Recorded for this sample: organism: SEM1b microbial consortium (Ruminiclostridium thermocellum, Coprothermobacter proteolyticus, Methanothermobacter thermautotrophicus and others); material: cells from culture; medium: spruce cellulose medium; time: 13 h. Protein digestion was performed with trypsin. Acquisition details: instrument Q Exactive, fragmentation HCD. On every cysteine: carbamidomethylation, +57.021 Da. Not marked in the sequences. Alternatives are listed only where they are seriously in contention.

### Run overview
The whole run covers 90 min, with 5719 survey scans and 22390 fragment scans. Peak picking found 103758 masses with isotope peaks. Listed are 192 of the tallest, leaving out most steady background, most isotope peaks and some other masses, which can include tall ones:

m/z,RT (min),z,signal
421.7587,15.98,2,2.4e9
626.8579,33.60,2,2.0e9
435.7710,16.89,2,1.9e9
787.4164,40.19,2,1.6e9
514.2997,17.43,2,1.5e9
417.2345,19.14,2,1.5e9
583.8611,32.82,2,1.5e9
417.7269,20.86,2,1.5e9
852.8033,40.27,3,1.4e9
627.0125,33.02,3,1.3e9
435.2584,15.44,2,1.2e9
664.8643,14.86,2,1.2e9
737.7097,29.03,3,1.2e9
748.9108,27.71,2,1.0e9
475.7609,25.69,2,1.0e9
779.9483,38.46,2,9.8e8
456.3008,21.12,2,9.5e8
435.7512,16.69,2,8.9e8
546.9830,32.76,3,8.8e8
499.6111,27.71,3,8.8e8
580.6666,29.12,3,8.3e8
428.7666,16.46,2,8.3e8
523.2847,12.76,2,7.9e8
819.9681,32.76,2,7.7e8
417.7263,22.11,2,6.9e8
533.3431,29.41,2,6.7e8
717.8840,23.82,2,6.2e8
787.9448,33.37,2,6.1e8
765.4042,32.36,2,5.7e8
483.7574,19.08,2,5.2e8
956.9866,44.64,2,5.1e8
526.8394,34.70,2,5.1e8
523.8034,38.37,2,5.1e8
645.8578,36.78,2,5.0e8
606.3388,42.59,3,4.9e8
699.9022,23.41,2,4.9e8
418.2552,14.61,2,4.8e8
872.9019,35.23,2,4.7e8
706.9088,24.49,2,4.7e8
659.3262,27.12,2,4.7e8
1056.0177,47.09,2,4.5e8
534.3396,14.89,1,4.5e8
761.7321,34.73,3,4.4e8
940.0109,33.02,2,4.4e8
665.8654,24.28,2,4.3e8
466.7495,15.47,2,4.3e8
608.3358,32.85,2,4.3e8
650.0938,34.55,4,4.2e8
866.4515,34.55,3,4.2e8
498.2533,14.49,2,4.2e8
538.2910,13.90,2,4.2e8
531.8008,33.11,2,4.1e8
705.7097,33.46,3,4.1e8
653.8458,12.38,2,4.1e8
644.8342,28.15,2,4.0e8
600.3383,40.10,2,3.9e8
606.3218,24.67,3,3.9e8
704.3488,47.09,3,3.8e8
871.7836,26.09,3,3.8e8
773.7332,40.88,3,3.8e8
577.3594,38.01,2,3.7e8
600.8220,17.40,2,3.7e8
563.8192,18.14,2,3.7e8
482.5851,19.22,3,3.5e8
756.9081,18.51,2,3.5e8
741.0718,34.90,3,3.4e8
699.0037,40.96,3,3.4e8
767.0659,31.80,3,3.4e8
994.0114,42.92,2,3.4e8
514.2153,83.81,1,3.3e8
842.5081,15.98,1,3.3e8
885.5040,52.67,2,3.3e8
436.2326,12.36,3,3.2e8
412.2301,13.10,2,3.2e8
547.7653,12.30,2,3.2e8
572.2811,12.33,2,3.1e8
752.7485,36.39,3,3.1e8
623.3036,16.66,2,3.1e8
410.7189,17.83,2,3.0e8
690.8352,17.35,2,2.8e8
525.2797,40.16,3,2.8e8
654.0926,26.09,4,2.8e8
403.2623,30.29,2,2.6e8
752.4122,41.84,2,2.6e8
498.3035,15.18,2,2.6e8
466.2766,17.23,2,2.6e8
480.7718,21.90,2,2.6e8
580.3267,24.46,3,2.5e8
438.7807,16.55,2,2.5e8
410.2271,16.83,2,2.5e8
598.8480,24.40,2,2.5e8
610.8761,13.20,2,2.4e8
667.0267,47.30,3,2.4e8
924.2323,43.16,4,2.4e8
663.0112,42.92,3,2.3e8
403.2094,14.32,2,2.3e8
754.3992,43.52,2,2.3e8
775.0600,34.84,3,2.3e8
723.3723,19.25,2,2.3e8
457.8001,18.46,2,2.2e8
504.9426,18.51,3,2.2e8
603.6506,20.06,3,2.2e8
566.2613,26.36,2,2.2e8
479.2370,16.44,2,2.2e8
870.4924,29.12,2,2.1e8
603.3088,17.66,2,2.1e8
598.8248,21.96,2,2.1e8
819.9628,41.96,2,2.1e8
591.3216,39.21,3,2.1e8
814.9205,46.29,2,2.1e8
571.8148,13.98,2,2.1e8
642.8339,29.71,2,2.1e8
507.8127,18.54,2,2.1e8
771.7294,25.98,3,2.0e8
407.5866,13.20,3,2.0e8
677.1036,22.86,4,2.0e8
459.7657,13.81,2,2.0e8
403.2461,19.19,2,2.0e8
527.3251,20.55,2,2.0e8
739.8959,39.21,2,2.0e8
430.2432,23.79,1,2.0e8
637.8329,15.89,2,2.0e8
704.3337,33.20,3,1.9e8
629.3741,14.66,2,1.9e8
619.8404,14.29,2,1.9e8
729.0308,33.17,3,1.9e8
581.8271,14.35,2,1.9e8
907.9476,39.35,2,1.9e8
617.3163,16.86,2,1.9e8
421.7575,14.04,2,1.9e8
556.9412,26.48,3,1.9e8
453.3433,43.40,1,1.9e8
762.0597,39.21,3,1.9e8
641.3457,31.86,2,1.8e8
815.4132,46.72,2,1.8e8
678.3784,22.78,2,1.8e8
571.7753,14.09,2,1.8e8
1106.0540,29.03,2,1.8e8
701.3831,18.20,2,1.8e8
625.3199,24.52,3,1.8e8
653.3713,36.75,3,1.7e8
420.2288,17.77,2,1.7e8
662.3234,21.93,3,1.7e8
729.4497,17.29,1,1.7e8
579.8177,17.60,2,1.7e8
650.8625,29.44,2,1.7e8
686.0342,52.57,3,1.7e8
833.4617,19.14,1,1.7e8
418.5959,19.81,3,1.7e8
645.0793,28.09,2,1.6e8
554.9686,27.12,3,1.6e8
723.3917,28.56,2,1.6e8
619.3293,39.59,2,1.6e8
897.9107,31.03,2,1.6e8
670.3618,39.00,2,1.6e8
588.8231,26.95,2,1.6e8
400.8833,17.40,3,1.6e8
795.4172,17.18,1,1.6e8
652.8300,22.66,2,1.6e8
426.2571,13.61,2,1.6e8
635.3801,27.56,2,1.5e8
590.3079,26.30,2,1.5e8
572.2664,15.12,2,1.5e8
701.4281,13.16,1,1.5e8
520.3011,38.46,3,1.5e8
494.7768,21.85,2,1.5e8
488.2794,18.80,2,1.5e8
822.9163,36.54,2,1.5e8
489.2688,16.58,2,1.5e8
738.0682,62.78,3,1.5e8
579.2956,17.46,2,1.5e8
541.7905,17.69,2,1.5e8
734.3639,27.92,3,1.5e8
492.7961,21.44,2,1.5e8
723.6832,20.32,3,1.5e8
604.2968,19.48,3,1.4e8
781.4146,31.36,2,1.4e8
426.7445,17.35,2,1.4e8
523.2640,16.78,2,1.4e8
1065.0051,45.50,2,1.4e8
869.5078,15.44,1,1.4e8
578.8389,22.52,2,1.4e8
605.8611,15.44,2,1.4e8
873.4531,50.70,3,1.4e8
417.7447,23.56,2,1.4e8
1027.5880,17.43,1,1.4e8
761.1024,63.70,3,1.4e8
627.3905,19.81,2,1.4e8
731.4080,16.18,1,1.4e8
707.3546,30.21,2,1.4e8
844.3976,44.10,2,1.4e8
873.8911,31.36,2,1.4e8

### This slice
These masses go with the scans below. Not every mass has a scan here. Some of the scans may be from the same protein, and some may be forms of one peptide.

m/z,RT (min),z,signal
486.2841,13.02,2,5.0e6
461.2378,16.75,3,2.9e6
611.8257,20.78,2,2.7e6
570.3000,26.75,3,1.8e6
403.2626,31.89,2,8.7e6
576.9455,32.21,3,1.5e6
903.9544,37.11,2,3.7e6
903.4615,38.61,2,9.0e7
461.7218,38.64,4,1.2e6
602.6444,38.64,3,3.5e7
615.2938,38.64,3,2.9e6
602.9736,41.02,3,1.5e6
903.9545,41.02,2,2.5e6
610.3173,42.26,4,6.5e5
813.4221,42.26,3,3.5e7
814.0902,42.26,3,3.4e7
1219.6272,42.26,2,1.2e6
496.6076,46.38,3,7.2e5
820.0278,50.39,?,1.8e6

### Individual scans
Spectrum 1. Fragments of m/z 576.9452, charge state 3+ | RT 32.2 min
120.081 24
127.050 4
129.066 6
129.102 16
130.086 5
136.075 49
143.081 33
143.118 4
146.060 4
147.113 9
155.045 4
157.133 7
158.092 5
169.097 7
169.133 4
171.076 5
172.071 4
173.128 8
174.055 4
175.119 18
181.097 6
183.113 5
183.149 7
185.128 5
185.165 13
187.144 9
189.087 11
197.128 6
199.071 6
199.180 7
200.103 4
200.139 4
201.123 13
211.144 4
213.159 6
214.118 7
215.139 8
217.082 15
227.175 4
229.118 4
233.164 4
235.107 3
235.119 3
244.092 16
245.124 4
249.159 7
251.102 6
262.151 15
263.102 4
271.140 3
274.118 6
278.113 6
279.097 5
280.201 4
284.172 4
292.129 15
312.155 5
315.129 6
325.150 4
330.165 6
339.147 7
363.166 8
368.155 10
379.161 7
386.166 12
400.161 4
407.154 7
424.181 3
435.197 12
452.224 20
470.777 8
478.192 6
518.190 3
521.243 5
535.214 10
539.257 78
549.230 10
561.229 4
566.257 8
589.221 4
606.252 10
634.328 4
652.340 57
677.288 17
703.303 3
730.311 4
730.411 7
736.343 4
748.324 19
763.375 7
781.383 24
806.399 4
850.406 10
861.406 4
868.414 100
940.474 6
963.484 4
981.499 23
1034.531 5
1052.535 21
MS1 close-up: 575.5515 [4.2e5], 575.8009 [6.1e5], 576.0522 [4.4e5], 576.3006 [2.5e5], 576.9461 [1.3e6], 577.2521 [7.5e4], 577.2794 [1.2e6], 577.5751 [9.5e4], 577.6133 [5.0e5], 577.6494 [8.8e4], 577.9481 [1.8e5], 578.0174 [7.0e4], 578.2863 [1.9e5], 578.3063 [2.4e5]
Likeliest peptide: no confident match

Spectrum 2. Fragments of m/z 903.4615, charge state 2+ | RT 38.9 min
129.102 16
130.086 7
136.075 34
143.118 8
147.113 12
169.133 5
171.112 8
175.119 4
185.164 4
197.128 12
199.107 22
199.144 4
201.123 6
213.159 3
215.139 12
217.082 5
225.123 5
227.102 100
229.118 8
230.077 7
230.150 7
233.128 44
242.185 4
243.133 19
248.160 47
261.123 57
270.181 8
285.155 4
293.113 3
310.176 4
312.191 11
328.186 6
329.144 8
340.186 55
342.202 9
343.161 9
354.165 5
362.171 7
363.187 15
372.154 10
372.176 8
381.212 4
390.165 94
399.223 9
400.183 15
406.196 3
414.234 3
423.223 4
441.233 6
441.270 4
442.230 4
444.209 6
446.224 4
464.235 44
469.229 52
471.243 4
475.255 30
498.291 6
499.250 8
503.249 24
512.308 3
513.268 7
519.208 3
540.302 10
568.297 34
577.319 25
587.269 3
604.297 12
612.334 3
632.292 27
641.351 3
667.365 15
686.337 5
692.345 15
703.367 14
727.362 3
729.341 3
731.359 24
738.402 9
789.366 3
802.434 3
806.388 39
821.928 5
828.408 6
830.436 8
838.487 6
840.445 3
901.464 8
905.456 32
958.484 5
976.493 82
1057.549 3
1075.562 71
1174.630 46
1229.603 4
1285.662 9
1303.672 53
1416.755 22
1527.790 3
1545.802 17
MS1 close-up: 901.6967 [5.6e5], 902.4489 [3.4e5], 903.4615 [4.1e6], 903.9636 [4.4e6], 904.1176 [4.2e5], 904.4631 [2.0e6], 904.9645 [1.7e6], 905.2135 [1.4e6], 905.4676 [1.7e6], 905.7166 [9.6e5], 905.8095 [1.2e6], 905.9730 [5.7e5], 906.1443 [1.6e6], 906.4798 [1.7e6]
Likeliest peptide: YPEIEVVAVNDITDTK
Certainty: 99%
Next best: -
Protein: Glyceraldehyde-3-phosphate dehydrogenase (gap, B5Y8H9, Coprothermobacter proteolyticus)
Peak identities: y1-18 129.102, y1-17 130.086, imm Y 136.075, int. VA-28 143.118, y1 147.113, int. VA 171.112, int. IT-18 197.128, int. PE-28 199.107, int. VV 199.144, int. EV-28 201.123, int. IT 215.139, int. TD 217.082, int. EI-18 225.123, int. PE 227.102, int. EV 229.118, int. ND 230.077, y2-18 230.150, a2 233.128, int. EI 243.133, y2 248.160, b2 261.123, int. VVA 270.181, int. AVN 285.155, int. EVV-18 310.176, int. EVV 328.186, int. VND 329.144, int. PEI 340.186, int. IEV 342.202, int. NDI 343.161, int. EIE-18 354.165, a3 362.171, y3 363.187, b3-18 372.154, int. EIE 372.176, b3 390.165, int. EVVA 399.223, int. AVND 400.183, int. IEVV 441.270, int. VNDI 442.230, int. NDIT 444.209, y4-18 446.224, y4 464.235, int. PEIE 469.229, int. EIEV 471.243, a4 475.255, b4 503.249, int. PEIEV 568.297, y5 577.319, a5 604.297, b5 632.292, int. PEIEVV 667.365, y6 692.345, a6 703.367, b6 731.359, y7-17 789.366, a7 802.434, y7 806.388, y15^2 821.928, b7 830.436, b8 901.464, y8 905.456, y9-18 958.484, y9 976.493, y10-18 1057.549, y10 1075.562, y11 1174.630, b11 1229.603, y12-18 1285.662, y12 1303.672, y13 1416.755, y14-18 1527.790, y14 1545.802

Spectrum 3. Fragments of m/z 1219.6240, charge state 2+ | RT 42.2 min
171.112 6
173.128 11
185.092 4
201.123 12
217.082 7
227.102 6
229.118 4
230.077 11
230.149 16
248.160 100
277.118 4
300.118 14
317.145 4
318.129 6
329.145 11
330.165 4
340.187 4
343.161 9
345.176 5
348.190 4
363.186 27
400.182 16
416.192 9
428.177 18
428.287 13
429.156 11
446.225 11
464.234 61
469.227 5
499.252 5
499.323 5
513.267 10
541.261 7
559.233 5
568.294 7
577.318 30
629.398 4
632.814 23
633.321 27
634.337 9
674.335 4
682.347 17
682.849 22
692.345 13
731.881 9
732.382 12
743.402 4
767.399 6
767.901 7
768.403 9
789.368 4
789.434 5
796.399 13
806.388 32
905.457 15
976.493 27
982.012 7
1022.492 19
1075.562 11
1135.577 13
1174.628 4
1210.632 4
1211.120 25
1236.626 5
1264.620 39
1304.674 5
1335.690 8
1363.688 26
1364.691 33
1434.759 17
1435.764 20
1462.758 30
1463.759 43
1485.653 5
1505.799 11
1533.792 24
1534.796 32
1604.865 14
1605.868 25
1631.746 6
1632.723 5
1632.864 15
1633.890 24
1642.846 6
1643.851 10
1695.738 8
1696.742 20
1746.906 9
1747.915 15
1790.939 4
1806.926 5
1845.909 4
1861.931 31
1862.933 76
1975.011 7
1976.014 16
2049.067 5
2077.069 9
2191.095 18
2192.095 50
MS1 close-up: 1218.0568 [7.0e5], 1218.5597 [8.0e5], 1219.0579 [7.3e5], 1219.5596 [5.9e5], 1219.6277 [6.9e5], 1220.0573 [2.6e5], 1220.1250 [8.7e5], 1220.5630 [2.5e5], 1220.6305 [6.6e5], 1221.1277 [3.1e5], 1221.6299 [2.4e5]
Relative to scan 2, the neutral mass is about 632.32 Da heavier. Recurring here: scan 2's y4, y5, y6, y7, y8, y9, y10 and y11. Shifted by that mass: that scan's b3 to 1022.492 (b8 here), b4 to 1135.577 (b9 here), b5 to 1264.620 (b10 here), b6 to 1363.688 (b11 here), b7 to 1462.758 (b12 here).
Likeliest peptide: SLFERYPEIEVVAVNDITDTK
Certainty: 99%
Next best: -
Protein: Glyceraldehyde-3-phosphate dehydrogenase (gap, B5Y8H9, Coprothermobacter proteolyticus)
Peak identities: int. VA 171.112, a2 173.128, b2 201.123, int. TD 217.082, int. PE 227.102, int. EV 229.118, int. ND 230.077, y2-18 230.149, y2 248.160, int. FE 277.118, int. TDT-18 300.118, int. TDT 318.129, int. VND 329.145, int. DIT 330.165, int. PEI 340.187, int. NDI 343.161, y3-18 345.176, b3 348.190, y3 363.186, int. AVND 400.182, y4-18 446.225, y4 464.234, int. PEIE 469.227, int. PEIEV 568.294, y5 577.318, b10^2 632.814, b10^2 iso1 633.321, y6-18 674.335, b11^2 682.347, b11^2 iso1 682.849, y6 692.345, b12^2 731.881, b12^2 iso1 732.382, b13^2 767.399, b13^2 iso1 767.901, a6 768.403, y7-17 789.368, b6 796.399, y7 806.388, y8 905.457, y9 976.493, b8 1022.492, y10 1075.562, b9 1135.577, y11 1174.628, precursor-17^2 1211.120, a10 1236.626, b10 1264.620, a11 1335.690, b11 1363.688, b11 iso1 1364.691, a12 1434.759, a12 iso1 1435.764, b12 1462.758, b12 iso1 1463.759, a13 1505.799, b13 1533.792, b13 iso1 1534.796, a14 1604.865, a14 iso1 1605.868, b14 1632.864, y15 1642.846, y15 iso1 1643.851, b15 1746.906, b15 iso1 1747.915, b16 1861.931, b17 1975.011, b17 iso1 1976.014, b19 2191.095

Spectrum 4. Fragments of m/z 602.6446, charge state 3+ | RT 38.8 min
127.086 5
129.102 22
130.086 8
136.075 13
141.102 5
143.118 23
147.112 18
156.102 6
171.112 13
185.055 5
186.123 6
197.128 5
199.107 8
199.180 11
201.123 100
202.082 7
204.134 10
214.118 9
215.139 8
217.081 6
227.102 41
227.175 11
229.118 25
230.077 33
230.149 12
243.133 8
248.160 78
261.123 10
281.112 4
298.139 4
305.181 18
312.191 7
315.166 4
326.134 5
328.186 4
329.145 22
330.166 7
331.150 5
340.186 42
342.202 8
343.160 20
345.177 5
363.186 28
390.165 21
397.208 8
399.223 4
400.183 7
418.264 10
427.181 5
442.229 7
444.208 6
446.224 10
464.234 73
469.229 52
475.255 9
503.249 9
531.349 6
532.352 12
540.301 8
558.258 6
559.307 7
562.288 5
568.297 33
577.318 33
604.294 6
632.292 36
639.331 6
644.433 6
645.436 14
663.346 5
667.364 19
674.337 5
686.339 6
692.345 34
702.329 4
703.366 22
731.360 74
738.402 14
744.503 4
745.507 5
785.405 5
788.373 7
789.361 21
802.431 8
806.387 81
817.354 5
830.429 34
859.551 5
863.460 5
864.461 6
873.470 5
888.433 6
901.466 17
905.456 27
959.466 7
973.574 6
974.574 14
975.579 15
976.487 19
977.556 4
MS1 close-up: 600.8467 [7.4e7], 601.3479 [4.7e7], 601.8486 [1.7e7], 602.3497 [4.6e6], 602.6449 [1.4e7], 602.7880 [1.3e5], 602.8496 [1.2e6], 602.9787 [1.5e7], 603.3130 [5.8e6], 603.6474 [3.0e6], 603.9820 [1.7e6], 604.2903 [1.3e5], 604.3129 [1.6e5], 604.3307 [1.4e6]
Same neutral mass as scan 2, at another charge and at about the same time. Shared peaks include that scan's y2, y3, y4, y5, y6, y7, y8 and y9.
Likeliest peptide: YPEIEVVAVNDITDTK
Certainty: 99%
Next best: -
Protein: Glyceraldehyde-3-phosphate dehydrogenase (gap, B5Y8H9, Coprothermobacter proteolyticus)
Peak identities: y1-18 129.102, y1-17 130.086, imm Y 136.075, int. VA-28 143.118, y1 147.112, int. VA 171.112, int. VN-28 186.123, int. IT-18 197.128, int. PE-28 199.107, int. EV-28 201.123, int. ND-28 202.082, int. VN 214.118, int. IT 215.139, int. TD 217.081, int. PE 227.102, int. EV 229.118, int. ND 230.077, y2-18 230.149, int. EI 243.133, y2 248.160, b2 261.123, int. EVV 328.186, int. VND 329.145, int. DIT 330.166, int. PEI 340.186, int. IEV 342.202, int. NDI 343.160, y3-18 345.177, y3 363.186, b3 390.165, int. EVVA 399.223, int. AVND 400.183, int. VNDI 442.229, int. NDIT 444.208, y4-18 446.224, y4 464.234, int. PEIE 469.229, a4 475.255, b4 503.249, y5-18 559.307, int. PEIEV 568.297, y5 577.318, a5 604.294, b5 632.292, int. PEIEVV 667.364, y6-18 674.337, y6 692.345, a6 703.366, b6 731.360, y7-18 788.373, y7-17 789.361, a7 802.431, y7 806.387, b7 830.429, a8 873.470, y8-17 888.433, b8 901.466, y8 905.456, y9-17 959.466, y9 976.487

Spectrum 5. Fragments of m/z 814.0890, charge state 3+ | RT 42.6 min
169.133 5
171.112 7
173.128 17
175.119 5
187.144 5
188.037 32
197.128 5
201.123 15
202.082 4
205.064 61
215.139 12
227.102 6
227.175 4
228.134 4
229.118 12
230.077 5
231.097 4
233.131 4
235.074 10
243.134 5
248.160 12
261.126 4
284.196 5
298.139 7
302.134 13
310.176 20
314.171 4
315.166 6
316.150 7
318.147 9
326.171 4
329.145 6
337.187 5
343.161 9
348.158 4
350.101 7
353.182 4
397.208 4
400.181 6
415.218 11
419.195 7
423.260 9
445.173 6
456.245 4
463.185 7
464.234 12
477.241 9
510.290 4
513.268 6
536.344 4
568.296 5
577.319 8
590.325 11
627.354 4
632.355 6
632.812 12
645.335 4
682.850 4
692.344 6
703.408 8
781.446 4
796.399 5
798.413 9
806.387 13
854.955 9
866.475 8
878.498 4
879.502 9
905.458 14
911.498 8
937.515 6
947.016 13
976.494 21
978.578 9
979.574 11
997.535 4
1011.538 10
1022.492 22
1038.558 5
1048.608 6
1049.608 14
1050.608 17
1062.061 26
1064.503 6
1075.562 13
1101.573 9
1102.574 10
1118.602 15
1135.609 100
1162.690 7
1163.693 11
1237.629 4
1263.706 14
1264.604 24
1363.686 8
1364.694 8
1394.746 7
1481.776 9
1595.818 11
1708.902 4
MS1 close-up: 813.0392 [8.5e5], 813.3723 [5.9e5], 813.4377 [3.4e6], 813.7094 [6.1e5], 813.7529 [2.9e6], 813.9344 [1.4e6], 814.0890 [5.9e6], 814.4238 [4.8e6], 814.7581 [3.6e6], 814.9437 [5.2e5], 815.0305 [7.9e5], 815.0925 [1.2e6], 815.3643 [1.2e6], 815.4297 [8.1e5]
Likeliest peptide: SLFERYPEIEVVAVNDITDTK with an M+2 precursor
Certainty: 99%
Next best: -
Protein: Glyceraldehyde-3-phosphate dehydrogenase (gap, B5Y8H9, Coprothermobacter proteolyticus)
Peak identities: a2 173.128, b2 201.123, y2 248.160, int. VND 329.145, int. NDI 343.161, int. AVND 400.181, y4 464.234, b9^2 568.296, y5 577.319, b10^2 632.812, y6 692.344, b6 796.399, y7 806.387, y8 905.458, y9 976.494, b8 1022.492, y10 1075.562, b11 1363.686, b11 iso1 1364.694

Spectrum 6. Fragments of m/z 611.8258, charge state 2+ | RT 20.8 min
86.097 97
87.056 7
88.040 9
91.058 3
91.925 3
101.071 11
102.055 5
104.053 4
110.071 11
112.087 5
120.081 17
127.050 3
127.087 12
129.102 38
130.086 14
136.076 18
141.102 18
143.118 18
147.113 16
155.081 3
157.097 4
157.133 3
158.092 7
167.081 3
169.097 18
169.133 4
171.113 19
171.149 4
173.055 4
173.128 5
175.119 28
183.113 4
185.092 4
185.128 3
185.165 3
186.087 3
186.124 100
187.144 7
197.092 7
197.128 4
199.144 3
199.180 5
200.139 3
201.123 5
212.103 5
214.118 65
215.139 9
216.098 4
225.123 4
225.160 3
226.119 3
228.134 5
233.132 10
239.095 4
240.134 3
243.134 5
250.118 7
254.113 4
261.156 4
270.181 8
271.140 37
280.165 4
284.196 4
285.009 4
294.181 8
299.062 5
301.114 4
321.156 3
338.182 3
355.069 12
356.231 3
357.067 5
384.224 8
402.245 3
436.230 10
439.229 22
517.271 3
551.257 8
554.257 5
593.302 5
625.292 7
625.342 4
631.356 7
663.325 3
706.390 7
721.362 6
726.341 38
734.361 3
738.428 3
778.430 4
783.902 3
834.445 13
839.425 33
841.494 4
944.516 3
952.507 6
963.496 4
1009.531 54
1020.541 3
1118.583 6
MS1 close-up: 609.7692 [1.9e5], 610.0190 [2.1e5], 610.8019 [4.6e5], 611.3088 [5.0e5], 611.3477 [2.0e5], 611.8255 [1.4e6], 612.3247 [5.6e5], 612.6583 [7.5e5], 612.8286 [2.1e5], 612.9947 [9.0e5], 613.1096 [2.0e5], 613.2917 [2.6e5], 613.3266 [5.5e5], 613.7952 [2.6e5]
Likeliest peptide: NVGLITADTYR
Certainty: 99%
Next best: -
Protein: Flagellar biosynthesis protein FlhF (Cthe_0486, A3DCP5, Acetivibrio thermocellus)
Peak identities: imm L/I 86.097, a1 87.056, imm D 88.040, imm R-17 112.087, int. VG-28 129.102, imm Y 136.076, int. GL-28 143.118, int. VG 157.097, y1-17 158.092, int. GL 171.113, y1 175.119, a2 186.124, int. IT-28 187.144, b2-17 197.092, int. IT-18 197.128, b2 214.118, int. IT 215.139, b3-17 254.113, int. VGL 270.181, b3 271.140, int. GLI 284.196, y2-17 321.156, y2 338.182, a4 356.231, b4 384.224, y3 439.229, y4 554.257, y5 625.292, y6 726.341, y7 839.425, y8 952.507, y9 1009.531

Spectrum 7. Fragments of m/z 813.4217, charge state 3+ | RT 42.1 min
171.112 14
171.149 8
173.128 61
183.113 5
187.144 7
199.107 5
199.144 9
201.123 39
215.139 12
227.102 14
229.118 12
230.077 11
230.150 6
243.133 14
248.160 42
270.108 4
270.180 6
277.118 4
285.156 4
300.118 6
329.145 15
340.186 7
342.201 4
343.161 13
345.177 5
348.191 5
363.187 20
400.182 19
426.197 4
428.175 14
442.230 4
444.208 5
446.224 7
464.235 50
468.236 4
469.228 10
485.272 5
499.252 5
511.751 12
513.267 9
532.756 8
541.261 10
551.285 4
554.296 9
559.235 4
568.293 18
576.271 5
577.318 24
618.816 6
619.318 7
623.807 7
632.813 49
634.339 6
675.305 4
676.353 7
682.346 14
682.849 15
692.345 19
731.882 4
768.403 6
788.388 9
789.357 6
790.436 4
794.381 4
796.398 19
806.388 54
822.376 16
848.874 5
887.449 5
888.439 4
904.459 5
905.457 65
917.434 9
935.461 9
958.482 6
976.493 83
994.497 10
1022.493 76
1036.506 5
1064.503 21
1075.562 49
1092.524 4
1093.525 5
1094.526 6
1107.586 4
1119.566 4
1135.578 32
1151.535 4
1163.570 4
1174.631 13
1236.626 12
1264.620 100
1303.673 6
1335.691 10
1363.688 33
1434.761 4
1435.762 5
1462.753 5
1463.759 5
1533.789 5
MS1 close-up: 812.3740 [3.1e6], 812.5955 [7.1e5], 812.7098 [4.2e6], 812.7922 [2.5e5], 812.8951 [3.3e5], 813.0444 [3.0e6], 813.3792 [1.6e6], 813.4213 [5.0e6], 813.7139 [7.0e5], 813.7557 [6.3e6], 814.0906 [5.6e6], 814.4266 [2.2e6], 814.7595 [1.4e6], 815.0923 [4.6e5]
Same neutral mass as scan 3, at another charge and at about the same time. Recurring here: that scan's y4, y5, y6, y7, y8, y9, y10 and y11.
Likeliest peptide: SLFERYPEIEVVAVNDITDTK
Certainty: 99%
Next best: -
Protein: Glyceraldehyde-3-phosphate dehydrogenase (gap, B5Y8H9, Coprothermobacter proteolyticus)
Peak identities: int. VA 171.112, int. VV-28 171.149, a2 173.128, b2-18 183.113, int. IT-28 187.144, int. PE-28 199.107, int. VV 199.144, b2 201.123, int. IT 215.139, int. PE 227.102, int. EV 229.118, int. ND 230.077, y2-18 230.150, int. EI 243.133, y2 248.160, int. VVA 270.180, int. FE 277.118, int. AVN 285.156, int. VND 329.145, int. PEI 340.186, int. IEV 342.201, int. NDI 343.161, y3-18 345.177, b3 348.191, y3 363.187, int. AVND 400.182, int. VNDI 442.230, int. NDIT 444.208, y4-18 446.224, y4 464.235, int. PEIE 469.228, b8^2 511.751, b9^2 568.293, y5 577.318, b10-18^2 623.807, b10^2 632.813, b11^2 682.346, b11^2 iso1 682.849, y6 692.345, b12^2 731.882, a6 768.403, y7-17 789.357, b6 796.398, y7 806.388, y8-18 887.449, y8 905.457, y9-18 958.482, y9 976.493, a8 994.497, b8 1022.493, y10 1075.562, a9 1107.586, y19^2 1119.566, b9 1135.578, y11 1174.631, a10 1236.626, b10 1264.620, y12 1303.673, a11 1335.691, b11 1363.688, a12 1434.761, a12 iso1 1435.762, b12 1462.753, b12 iso1 1463.759, b13 1533.789

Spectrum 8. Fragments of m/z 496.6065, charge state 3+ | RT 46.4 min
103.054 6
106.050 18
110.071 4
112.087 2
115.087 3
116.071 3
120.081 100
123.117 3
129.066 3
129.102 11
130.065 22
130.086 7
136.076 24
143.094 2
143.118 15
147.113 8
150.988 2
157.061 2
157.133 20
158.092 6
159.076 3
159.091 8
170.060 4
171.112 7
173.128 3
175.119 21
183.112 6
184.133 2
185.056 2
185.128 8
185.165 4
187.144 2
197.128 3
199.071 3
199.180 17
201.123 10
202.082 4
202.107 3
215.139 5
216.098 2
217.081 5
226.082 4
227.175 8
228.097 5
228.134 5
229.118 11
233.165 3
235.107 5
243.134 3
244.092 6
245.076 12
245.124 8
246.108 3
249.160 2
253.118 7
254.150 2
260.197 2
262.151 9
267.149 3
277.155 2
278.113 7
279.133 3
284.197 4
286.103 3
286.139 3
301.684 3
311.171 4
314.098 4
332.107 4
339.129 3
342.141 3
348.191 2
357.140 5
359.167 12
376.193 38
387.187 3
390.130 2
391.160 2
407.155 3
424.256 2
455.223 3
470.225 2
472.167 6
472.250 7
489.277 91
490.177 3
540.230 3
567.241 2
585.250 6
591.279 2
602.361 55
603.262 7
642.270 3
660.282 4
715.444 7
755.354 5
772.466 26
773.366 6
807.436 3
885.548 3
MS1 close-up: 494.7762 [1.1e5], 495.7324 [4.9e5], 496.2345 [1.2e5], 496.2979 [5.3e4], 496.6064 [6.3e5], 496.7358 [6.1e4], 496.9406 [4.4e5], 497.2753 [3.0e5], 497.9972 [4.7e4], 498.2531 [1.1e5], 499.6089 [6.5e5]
Likeliest peptide: LDESSALGLILNSR
Certainty: 99%
Next best: -
Protein: Flagellar biosynthesis protein FlhF (Cthe_0486, A3DCP5, Acetivibrio thermocellus)
Peak identities: imm R-17 112.087, y1-17 158.092, y1 175.119, a2 201.123, int. SSA-18 228.097, b2 229.118, y2-17 245.124, int. SSA 246.108, y2 262.151, int. LGL 284.197, y5^2 301.684, int. DES-18 314.098, int. DES 332.107, y3-17 359.167, y3 376.193, y4-17 472.250, y4 489.277, b6-18 585.250, y5 602.361, b6 603.262, y6 715.444, b8-18 755.354, y7 772.466, b8 773.366, y8 885.548

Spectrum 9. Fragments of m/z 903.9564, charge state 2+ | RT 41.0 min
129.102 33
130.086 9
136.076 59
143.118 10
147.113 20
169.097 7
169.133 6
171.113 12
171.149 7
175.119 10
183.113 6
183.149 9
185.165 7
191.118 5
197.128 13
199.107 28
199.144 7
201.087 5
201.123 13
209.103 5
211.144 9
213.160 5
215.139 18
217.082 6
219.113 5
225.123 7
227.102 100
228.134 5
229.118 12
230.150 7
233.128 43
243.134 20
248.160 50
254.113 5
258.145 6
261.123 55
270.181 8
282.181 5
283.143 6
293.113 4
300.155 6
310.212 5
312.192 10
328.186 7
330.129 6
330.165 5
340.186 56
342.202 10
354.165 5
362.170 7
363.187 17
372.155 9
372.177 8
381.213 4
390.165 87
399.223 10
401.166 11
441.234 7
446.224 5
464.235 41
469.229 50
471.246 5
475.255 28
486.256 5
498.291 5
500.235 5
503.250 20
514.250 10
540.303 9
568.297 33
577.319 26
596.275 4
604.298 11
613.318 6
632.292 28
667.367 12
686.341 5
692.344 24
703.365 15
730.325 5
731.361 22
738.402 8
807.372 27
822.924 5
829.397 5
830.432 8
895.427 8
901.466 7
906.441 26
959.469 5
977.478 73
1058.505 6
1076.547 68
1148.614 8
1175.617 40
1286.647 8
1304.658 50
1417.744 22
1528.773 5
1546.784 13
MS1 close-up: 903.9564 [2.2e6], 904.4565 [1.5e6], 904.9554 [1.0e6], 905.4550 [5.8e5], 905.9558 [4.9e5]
Against scan 4, this peptide measures about 0.99 Da heavier. Shared peaks include that scan's b7, b8, y1, y2, y3, y4, y5 and y6. Moved by the same mass: that scan's y7 to 807.372, y8 to 906.441, y9 to 977.478.
Likeliest peptide: YPEIEVVAVN(deam)DITDTK
Certainty: 99%
Next best: -
Protein: Glyceraldehyde-3-phosphate dehydrogenase (gap, B5Y8H9, Coprothermobacter proteolyticus)
Peak identities: y1-18 129.102, y1-17 130.086, imm Y 136.076, int. VA-28 143.118, y1 147.113, int. VA 171.113, int. VV-28 171.149, int. IT-18 197.128, int. PE-28 199.107, int. VV 199.144, int. EV-28 201.123, int. IT 215.139, int. TD 217.082, int. EI-18 225.123, int. PE 227.102, int. EV 229.118, y2-18 230.150, a2 233.128, int. EI 243.134, y2 248.160, b2 261.123, int. VVA 270.181, int. EVV 328.186, int. VN(deam)D 330.129, int. DIT 330.165, int. PEI 340.186, int. IEV 342.202, int. EIE-18 354.165, a3 362.170, y3 363.187, b3-18 372.155, int. EIE 372.177, b3 390.165, int. EVVA 399.223, int. AVN(deam)D 401.166, y4-18 446.224, y4 464.235, int. PEIE 469.229, int. EIEV 471.246, a4 475.255, b4 503.250, int. PEIEV 568.297, y5 577.319, a5 604.298, b5 632.292, int. PEIEVV 667.367, y6 692.344, a6 703.365, b6 731.361, y7 807.372, b7 830.432, b8 901.466, y8 906.441, y9-18 959.469, y9 977.478, y10 1076.547, y11 1175.617, y12-18 1286.647, y12 1304.658, y13 1417.744, y14-18 1528.773, y14 1546.784

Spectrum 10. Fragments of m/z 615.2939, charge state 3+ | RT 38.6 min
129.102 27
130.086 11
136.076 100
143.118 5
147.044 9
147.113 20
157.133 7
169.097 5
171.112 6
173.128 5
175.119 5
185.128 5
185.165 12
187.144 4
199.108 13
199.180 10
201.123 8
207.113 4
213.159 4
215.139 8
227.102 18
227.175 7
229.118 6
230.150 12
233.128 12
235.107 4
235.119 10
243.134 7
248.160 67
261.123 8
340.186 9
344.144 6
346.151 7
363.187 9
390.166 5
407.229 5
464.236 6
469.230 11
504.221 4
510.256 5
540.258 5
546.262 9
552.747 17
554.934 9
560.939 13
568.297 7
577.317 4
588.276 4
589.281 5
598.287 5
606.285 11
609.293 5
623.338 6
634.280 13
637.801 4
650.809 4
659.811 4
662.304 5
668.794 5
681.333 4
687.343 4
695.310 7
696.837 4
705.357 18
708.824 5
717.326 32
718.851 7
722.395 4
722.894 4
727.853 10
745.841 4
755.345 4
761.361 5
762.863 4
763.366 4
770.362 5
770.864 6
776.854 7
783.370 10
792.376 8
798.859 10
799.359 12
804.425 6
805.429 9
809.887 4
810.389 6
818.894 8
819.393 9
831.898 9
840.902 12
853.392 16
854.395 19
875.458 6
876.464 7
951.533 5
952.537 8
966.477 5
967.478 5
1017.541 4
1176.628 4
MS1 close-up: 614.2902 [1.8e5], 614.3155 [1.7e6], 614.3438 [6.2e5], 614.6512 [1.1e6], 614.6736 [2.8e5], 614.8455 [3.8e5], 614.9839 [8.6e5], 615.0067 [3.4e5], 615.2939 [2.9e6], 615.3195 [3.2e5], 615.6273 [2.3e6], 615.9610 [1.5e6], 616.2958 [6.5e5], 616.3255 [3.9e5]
Relative to scan 4, the neutral mass is about 37.95 Da heavier. Shared peaks include that scan's b2, b3, y1, y2, y3, y4 and y5.
Likeliest peptide: YPEIEVVAVNDITDTK with a calcium ion in place of two protons (+37.947 Da) (unlocalised)
Certainty: 90%
Next best: -
Protein: Glyceraldehyde-3-phosphate dehydrogenase (gap, B5Y8H9, Coprothermobacter proteolyticus)
Peak identities: y1-18 129.102, y1-17 130.086, imm Y 136.076, y1 147.113, y2-18 230.150, a2 233.128, y2 248.160, b2 261.123, int. PEI 340.186, y3 363.187, b3 390.166, y4 464.236, y15^3 560.939, y5 577.317, precursor-18^3 609.293, y12-18^2 662.304, y13-18^2 718.851, y13^2 727.853, y14-18^2 783.370, y14^2 792.376, y15-18^2 831.898, y15^2 840.902

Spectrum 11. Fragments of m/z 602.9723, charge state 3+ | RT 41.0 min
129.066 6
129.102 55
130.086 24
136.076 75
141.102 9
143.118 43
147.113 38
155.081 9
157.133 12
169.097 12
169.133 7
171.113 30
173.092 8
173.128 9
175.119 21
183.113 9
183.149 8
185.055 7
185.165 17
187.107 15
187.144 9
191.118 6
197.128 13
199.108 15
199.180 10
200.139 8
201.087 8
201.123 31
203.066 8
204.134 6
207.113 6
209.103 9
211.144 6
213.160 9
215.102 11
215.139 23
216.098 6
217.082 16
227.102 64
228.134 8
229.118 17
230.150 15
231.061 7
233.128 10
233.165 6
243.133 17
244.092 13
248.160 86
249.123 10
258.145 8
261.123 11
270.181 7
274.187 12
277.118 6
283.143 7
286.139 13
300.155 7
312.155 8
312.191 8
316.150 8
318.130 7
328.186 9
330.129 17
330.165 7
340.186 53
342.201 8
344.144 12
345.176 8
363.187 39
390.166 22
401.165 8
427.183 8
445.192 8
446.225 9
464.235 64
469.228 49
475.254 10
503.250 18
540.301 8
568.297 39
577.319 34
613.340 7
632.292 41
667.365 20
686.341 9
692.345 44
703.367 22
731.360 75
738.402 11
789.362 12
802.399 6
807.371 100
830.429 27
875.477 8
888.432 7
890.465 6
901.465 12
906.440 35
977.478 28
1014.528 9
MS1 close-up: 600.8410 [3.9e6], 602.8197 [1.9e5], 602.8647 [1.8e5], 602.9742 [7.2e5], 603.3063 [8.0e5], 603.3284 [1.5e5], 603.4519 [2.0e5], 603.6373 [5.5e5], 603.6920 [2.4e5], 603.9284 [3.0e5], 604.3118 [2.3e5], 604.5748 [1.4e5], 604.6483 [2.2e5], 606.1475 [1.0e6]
Same neutral mass as scan 9, at another charge and at about the same time. Shared peaks include that scan's y2, y3, y4, y5, y6, y7, y8 and y9.
Likeliest peptide: YPEIEVVAVN(deam)DITDTK
Certainty: 99%
Next best: -
Protein: Glyceraldehyde-3-phosphate dehydrogenase (gap, B5Y8H9, Coprothermobacter proteolyticus)
Peak identities: y1-18 129.102, y1-17 130.086, imm Y 136.076, int. VA-28 143.118, y1 147.113, int. VA 171.113, y3-18^2 173.092, int. VN(deam)-28 187.107, int. IT-28 187.144, int. IT-18 197.128, int. PE-28 199.108, int. EV-28 201.123, int. N(deam)D-28 203.066, int. VN(deam) 215.102, int. IT 215.139, int. TD 217.082, int. PE 227.102, int. EV 229.118, y2-18 230.150, int. N(deam)D 231.061, a2 233.128, int. EI 243.133, y2 248.160, b2 261.123, int. VVA 270.181, int. AVN(deam) 286.139, int. DIT-18 312.155, int. TDT 318.130, int. EVV 328.186, int. VN(deam)D 330.129, int. DIT 330.165, int. PEI 340.186, int. IEV 342.201, int. N(deam)DI 344.144, y3-18 345.176, y3 363.187, b3 390.166, int. AVN(deam)D 401.165, int. N(deam)DIT 445.192, y4-18 446.225, y4 464.235, int. PEIE 469.228, a4 475.254, b4 503.250, int. PEIEV 568.297, y5 577.319, b5 632.292, int. PEIEVV 667.365, y6 692.345, a6 703.367, b6 731.360, y7-18 789.362, y7 807.371, b7 830.429, y8-18 888.432, b8 901.465, y8 906.440, y9 977.478

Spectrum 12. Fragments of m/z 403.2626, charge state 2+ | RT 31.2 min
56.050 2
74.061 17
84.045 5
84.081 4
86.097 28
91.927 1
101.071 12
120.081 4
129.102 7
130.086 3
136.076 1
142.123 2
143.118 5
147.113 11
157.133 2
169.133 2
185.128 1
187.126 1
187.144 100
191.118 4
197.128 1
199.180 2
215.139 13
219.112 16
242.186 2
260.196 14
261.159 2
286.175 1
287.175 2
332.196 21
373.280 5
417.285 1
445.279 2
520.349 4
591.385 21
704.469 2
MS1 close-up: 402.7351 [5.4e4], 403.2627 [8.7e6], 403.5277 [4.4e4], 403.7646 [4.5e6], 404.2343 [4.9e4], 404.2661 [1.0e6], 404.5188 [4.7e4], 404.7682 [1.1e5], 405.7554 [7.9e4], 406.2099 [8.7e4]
Likeliest peptide: TLAFLLK
Certainty: 99%
Next best: -
Protein: Glyceraldehyde-3-phosphate dehydrogenase (gap, B5Y8H9, Coprothermobacter proteolyticus)
Peak identities: a1 74.061, imm K-17 84.081, imm L/I 86.097, imm F 120.081, y1-18 129.102, y1-17 130.086, y1 147.113, int. LA-28 157.133, int. LA 185.128, a2 187.144, int. AF-28 191.118, b2-18 197.128, b2 215.139, int. AF 219.112, y2-18 242.186, y2 260.196, int. FL 261.159, b3 286.175, int. LAF 332.196, y3 373.280, int. LAFL 445.279, y4 520.349, y5 591.385, y6 704.469

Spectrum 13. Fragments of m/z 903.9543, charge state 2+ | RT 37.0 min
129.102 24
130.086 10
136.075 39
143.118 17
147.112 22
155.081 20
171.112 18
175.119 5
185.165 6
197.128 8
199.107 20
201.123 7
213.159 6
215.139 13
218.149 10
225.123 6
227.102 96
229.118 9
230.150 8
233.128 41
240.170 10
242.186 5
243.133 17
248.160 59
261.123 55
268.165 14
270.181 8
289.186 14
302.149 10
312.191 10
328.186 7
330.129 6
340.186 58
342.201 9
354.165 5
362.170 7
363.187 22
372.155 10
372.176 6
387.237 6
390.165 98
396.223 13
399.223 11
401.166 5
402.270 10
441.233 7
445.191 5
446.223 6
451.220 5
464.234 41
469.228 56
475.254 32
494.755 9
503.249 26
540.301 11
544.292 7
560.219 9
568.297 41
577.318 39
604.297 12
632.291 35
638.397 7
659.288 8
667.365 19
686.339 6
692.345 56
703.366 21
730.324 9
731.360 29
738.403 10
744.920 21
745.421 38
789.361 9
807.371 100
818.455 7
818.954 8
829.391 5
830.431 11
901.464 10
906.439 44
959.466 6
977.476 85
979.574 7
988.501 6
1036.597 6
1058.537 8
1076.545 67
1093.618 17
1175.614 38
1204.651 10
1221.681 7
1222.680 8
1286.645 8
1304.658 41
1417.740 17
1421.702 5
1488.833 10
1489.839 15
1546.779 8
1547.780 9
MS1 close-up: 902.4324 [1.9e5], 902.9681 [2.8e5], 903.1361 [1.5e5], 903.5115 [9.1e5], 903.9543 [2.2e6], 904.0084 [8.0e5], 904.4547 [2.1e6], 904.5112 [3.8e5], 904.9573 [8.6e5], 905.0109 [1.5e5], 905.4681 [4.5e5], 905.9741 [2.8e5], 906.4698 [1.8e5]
Same neutral mass as scan 11, at another charge, but 4 min earlier. The peaks in common include scan 11's y2, y3, y4, y5, y6, y7, y8 and y9.
Likeliest peptide: YPEIEVVAVN(deam)DITDTK
Certainty: 99%
Next best: -
Protein: Glyceraldehyde-3-phosphate dehydrogenase (gap, B5Y8H9, Coprothermobacter proteolyticus)
Peak identities: y1-18 129.102, y1-17 130.086, imm Y 136.075, int. VA-28 143.118, y1 147.112, int. VA 171.112, int. IT-18 197.128, int. PE-28 199.107, int. EV-28 201.123, int. IT 215.139, int. EI-18 225.123, int. PE 227.102, int. EV 229.118, y2-18 230.150, a2 233.128, int. EI 243.133, y2 248.160, b2 261.123, int. VVA 270.181, int. EVV 328.186, int. VN(deam)D 330.129, int. PEI 340.186, int. IEV 342.201, int. EIE-18 354.165, a3 362.170, y3 363.187, b3-18 372.155, int. EIE 372.176, b3 390.165, int. EVVA 399.223, int. AVN(deam)D 401.166, int. N(deam)DIT 445.191, y4-18 446.223, y4 464.234, int. PEIE 469.228, a4 475.254, b4 503.249, int. PEIEV 568.297, y5 577.318, a5 604.297, b5 632.291, int. PEIEVV 667.365, y6 692.345, a6 703.366, b6 731.360, y7-18 789.361, y7 807.371, b7 830.431, b8 901.464, y8 906.439, y9-18 959.466, y9 977.476, y10-18 1058.537, y10 1076.545, y11 1175.614, y12-18 1286.645, y12 1304.658, y13 1417.740, y14 1546.779, y14 iso1 1547.780

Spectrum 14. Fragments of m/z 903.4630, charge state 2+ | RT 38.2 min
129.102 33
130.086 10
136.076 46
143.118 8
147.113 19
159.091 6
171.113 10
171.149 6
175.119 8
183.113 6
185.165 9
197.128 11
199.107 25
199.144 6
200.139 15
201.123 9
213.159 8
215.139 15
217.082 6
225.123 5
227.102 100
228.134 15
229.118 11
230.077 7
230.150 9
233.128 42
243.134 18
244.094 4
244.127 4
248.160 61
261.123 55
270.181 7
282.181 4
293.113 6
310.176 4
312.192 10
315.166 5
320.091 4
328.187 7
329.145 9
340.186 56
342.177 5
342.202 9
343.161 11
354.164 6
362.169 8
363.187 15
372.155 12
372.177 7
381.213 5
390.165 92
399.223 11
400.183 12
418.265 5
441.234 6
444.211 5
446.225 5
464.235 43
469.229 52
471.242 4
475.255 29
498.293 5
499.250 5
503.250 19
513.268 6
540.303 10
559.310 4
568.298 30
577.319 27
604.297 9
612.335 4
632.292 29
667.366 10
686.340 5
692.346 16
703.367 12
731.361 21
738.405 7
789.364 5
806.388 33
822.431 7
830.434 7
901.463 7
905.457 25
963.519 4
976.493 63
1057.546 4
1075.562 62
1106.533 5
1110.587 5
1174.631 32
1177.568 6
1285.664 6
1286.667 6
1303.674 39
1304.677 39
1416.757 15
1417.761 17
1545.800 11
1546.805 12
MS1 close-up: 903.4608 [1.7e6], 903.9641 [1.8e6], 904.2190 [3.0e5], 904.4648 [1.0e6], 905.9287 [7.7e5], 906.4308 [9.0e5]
Same neutral mass as scan 4, in a different charge state. The peaks in common include scan 4's y2, y3, y4, y5, y6, y7, y8 and y9.
Likeliest peptide: YPEIEVVAVNDITDTK
Certainty: 99%
Next best: -
Protein: Glyceraldehyde-3-phosphate dehydrogenase (gap, B5Y8H9, Coprothermobacter proteolyticus)
Peak identities: y1-18 129.102, y1-17 130.086, imm Y 136.076, int. VA-28 143.118, y1 147.113, int. VA 171.113, int. VV-28 171.149, int. IT-18 197.128, int. PE-28 199.107, int. VV 199.144, int. EV-28 201.123, int. IT 215.139, int. TD 217.082, int. EI-18 225.123, int. PE 227.102, int. EV 229.118, int. ND 230.077, y2-18 230.150, a2 233.128, int. EI 243.134, y2 248.160, b2 261.123, int. VVA 270.181, int. EVV-18 310.176, int. EVV 328.187, int. VND 329.145, int. PEI 340.186, int. IEV 342.202, int. NDI 343.161, int. EIE-18 354.164, a3 362.169, y3 363.187, b3-18 372.155, int. EIE 372.177, b3 390.165, int. EVVA 399.223, int. AVND 400.183, int. NDIT 444.211, y4-18 446.225, y4 464.235, int. PEIE 469.229, int. EIEV 471.242, a4 475.255, b4 503.250, y5-18 559.310, int. PEIEV 568.298, y5 577.319, a5 604.297, b5 632.292, int. PEIEVV 667.366, y6 692.346, a6 703.367, b6 731.361, y7-17 789.364, y7 806.388, b7 830.434, b8 901.463, y8 905.457, y9 976.493, y10-18 1057.546, y10 1075.562, y11 1174.631, y12-18 1285.664, y12-18 iso1 1286.667, y12 1303.674, y12 iso1 1304.677, y13 1416.757, y13 iso1 1417.761, y14 1545.800, y14 iso1 1546.805

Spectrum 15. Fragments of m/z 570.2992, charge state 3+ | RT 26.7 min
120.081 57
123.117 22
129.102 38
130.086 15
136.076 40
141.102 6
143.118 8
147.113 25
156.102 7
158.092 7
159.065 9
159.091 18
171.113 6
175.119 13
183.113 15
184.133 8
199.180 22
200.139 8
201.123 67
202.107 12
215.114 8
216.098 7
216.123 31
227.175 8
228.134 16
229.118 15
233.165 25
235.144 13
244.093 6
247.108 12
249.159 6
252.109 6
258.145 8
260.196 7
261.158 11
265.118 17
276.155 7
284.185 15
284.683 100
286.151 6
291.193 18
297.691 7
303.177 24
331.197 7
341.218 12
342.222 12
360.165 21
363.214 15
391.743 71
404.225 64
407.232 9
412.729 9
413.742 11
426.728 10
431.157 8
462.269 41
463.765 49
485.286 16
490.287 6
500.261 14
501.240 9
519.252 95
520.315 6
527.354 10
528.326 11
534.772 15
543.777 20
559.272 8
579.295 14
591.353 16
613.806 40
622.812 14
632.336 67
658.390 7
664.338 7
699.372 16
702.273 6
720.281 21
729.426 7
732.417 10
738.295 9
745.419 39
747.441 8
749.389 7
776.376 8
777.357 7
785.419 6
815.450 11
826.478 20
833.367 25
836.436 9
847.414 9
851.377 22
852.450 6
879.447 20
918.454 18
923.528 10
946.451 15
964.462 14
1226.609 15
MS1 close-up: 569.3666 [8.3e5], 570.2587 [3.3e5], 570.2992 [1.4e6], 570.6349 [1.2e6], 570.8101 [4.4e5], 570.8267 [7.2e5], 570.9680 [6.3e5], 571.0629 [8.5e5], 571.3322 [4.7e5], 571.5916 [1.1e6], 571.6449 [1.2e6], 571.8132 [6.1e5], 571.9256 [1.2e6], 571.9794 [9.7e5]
Likeliest peptide: EYSDKDLILIDTAGR
Certainty: 99%
Next best: -
Protein: Flagellar biosynthesis protein FlhF (Cthe_0486, A3DCP5, Acetivibrio thermocellus)
Peak identities: imm Y 136.076, y1-17 158.092, y1 175.119, y2-17 215.114, a2 265.118, y3-17 286.151, y3 303.177, y4 404.225, y5-18 501.240, y5 519.252, y6 632.336, b6-18 720.281, b6 738.295, y7 745.419, b7-18 833.367, b7 851.377, b8-18 946.451, b8 964.462

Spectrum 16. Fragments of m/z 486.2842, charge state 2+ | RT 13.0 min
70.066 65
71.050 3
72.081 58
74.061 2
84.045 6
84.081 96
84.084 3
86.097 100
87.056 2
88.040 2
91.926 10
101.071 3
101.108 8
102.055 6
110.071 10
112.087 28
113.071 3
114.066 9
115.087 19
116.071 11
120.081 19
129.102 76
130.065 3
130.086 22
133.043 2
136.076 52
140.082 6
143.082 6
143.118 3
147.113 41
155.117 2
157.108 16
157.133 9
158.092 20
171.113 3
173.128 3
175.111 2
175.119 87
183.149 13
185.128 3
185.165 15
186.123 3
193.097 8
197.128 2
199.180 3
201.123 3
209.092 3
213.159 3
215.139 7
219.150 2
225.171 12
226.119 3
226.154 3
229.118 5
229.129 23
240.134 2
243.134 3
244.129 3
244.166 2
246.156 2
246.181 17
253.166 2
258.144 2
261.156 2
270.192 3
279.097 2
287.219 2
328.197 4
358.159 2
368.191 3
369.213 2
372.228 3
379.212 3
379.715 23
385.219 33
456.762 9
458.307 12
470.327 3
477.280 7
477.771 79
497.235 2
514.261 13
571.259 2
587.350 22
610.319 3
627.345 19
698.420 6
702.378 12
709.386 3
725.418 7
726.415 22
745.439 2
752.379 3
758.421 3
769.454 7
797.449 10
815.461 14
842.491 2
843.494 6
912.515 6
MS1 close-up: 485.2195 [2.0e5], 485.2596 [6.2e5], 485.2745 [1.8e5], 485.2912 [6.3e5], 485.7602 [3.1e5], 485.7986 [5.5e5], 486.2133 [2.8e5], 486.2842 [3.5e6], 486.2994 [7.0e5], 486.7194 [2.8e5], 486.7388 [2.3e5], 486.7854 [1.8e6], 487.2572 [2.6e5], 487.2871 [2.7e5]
Likeliest peptide: RLDEIVAR
Certainty: 99%
Next best: -
Protein: Xylose isomerase (xylA2, L7VN56, Thermoclostridium stercorarium)
Peak identities: imm V 72.081, imm E-18 84.045, imm L/I 86.097, imm D 88.040, imm E 102.055, imm R-17 112.087, int. VA-28 143.118, y1-18 157.108, y1-17 158.092, int. VA 171.113, y1 175.119, int. IV-28 185.165, int. LD-28 201.123, int. IV 213.159, int. EI-28 215.139, int. LD 229.118, y2-17 229.129, int. EI 243.134, y2 246.156, b2-17 253.166, b2 270.192, y3-17 328.197, int. LDE 358.159, b3-17 368.191, b3 385.219, y4 458.307, precursor-18^2 477.280, precursor-17^2 477.771, b4-17 497.235, b4 514.261, y5 587.350, b5-17 610.319, b5 627.345, a6 698.420, y6 702.378, b6-17 709.386, b6 726.415, a7 769.454, b7 797.449, y7 815.461

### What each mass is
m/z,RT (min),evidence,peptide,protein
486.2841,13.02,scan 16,RLDEIVAR,xylA2
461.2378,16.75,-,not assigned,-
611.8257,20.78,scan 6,NVGLITADTYR,Flagellar biosynthesis protein FlhF (A3DCP5)
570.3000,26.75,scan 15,EYSDKDLILIDTAGR,Flagellar biosynthesis protein FlhF (A3DCP5)
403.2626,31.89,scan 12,TLAFLLK,gap
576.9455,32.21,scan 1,not assigned,-
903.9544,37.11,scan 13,YPEIEVVAVN(deam)DITDTK,gap
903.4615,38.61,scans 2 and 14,YPEIEVVAVNDITDTK,gap
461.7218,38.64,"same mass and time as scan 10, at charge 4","YPEIEVVAVNDITDTK plus a calcium ion in place of two protons (+37.947 Da), site not determined",gap
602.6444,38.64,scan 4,YPEIEVVAVNDITDTK,gap
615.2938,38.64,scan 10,YPEIEVVAVNDITDTK + a calcium ion in place of two protons (+37.947 Da) (site open),gap
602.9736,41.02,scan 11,YPEIEVVAVN(deam)DITDTK,gap
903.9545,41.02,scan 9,YPEIEVVAVN(deam)DITDTK,gap
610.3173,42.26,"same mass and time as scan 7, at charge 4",SLFERYPEIEVVAVNDITDTK,gap
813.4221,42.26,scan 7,SLFERYPEIEVVAVNDITDTK,gap
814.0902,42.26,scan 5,SLFERYPEIEVVAVNDITDTK with an M+2 precursor,gap
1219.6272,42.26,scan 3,SLFERYPEIEVVAVNDITDTK,gap
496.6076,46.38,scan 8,LDESSALGLILNSR,Flagellar biosynthesis protein FlhF (A3DCP5)
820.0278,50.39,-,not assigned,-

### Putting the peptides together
- Scans 2, 3, 4, 5, 7, 9, 10, 11, 12, 13 and 14: 3 peptides of Glyceraldehyde-3-phosphate dehydrogenase (gap, B5Y8H9, Coprothermobacter proteolyticus). These scans cover residues 19-46 of its 336 residues.
- Scans 6, 8 and 15: 3 peptides of Flagellar biosynthesis protein FlhF (Cthe_0486, A3DCP5, Acetivibrio thermocellus). These scans cover residues 240-250, 283-297 and 353-366 of its 403 residues.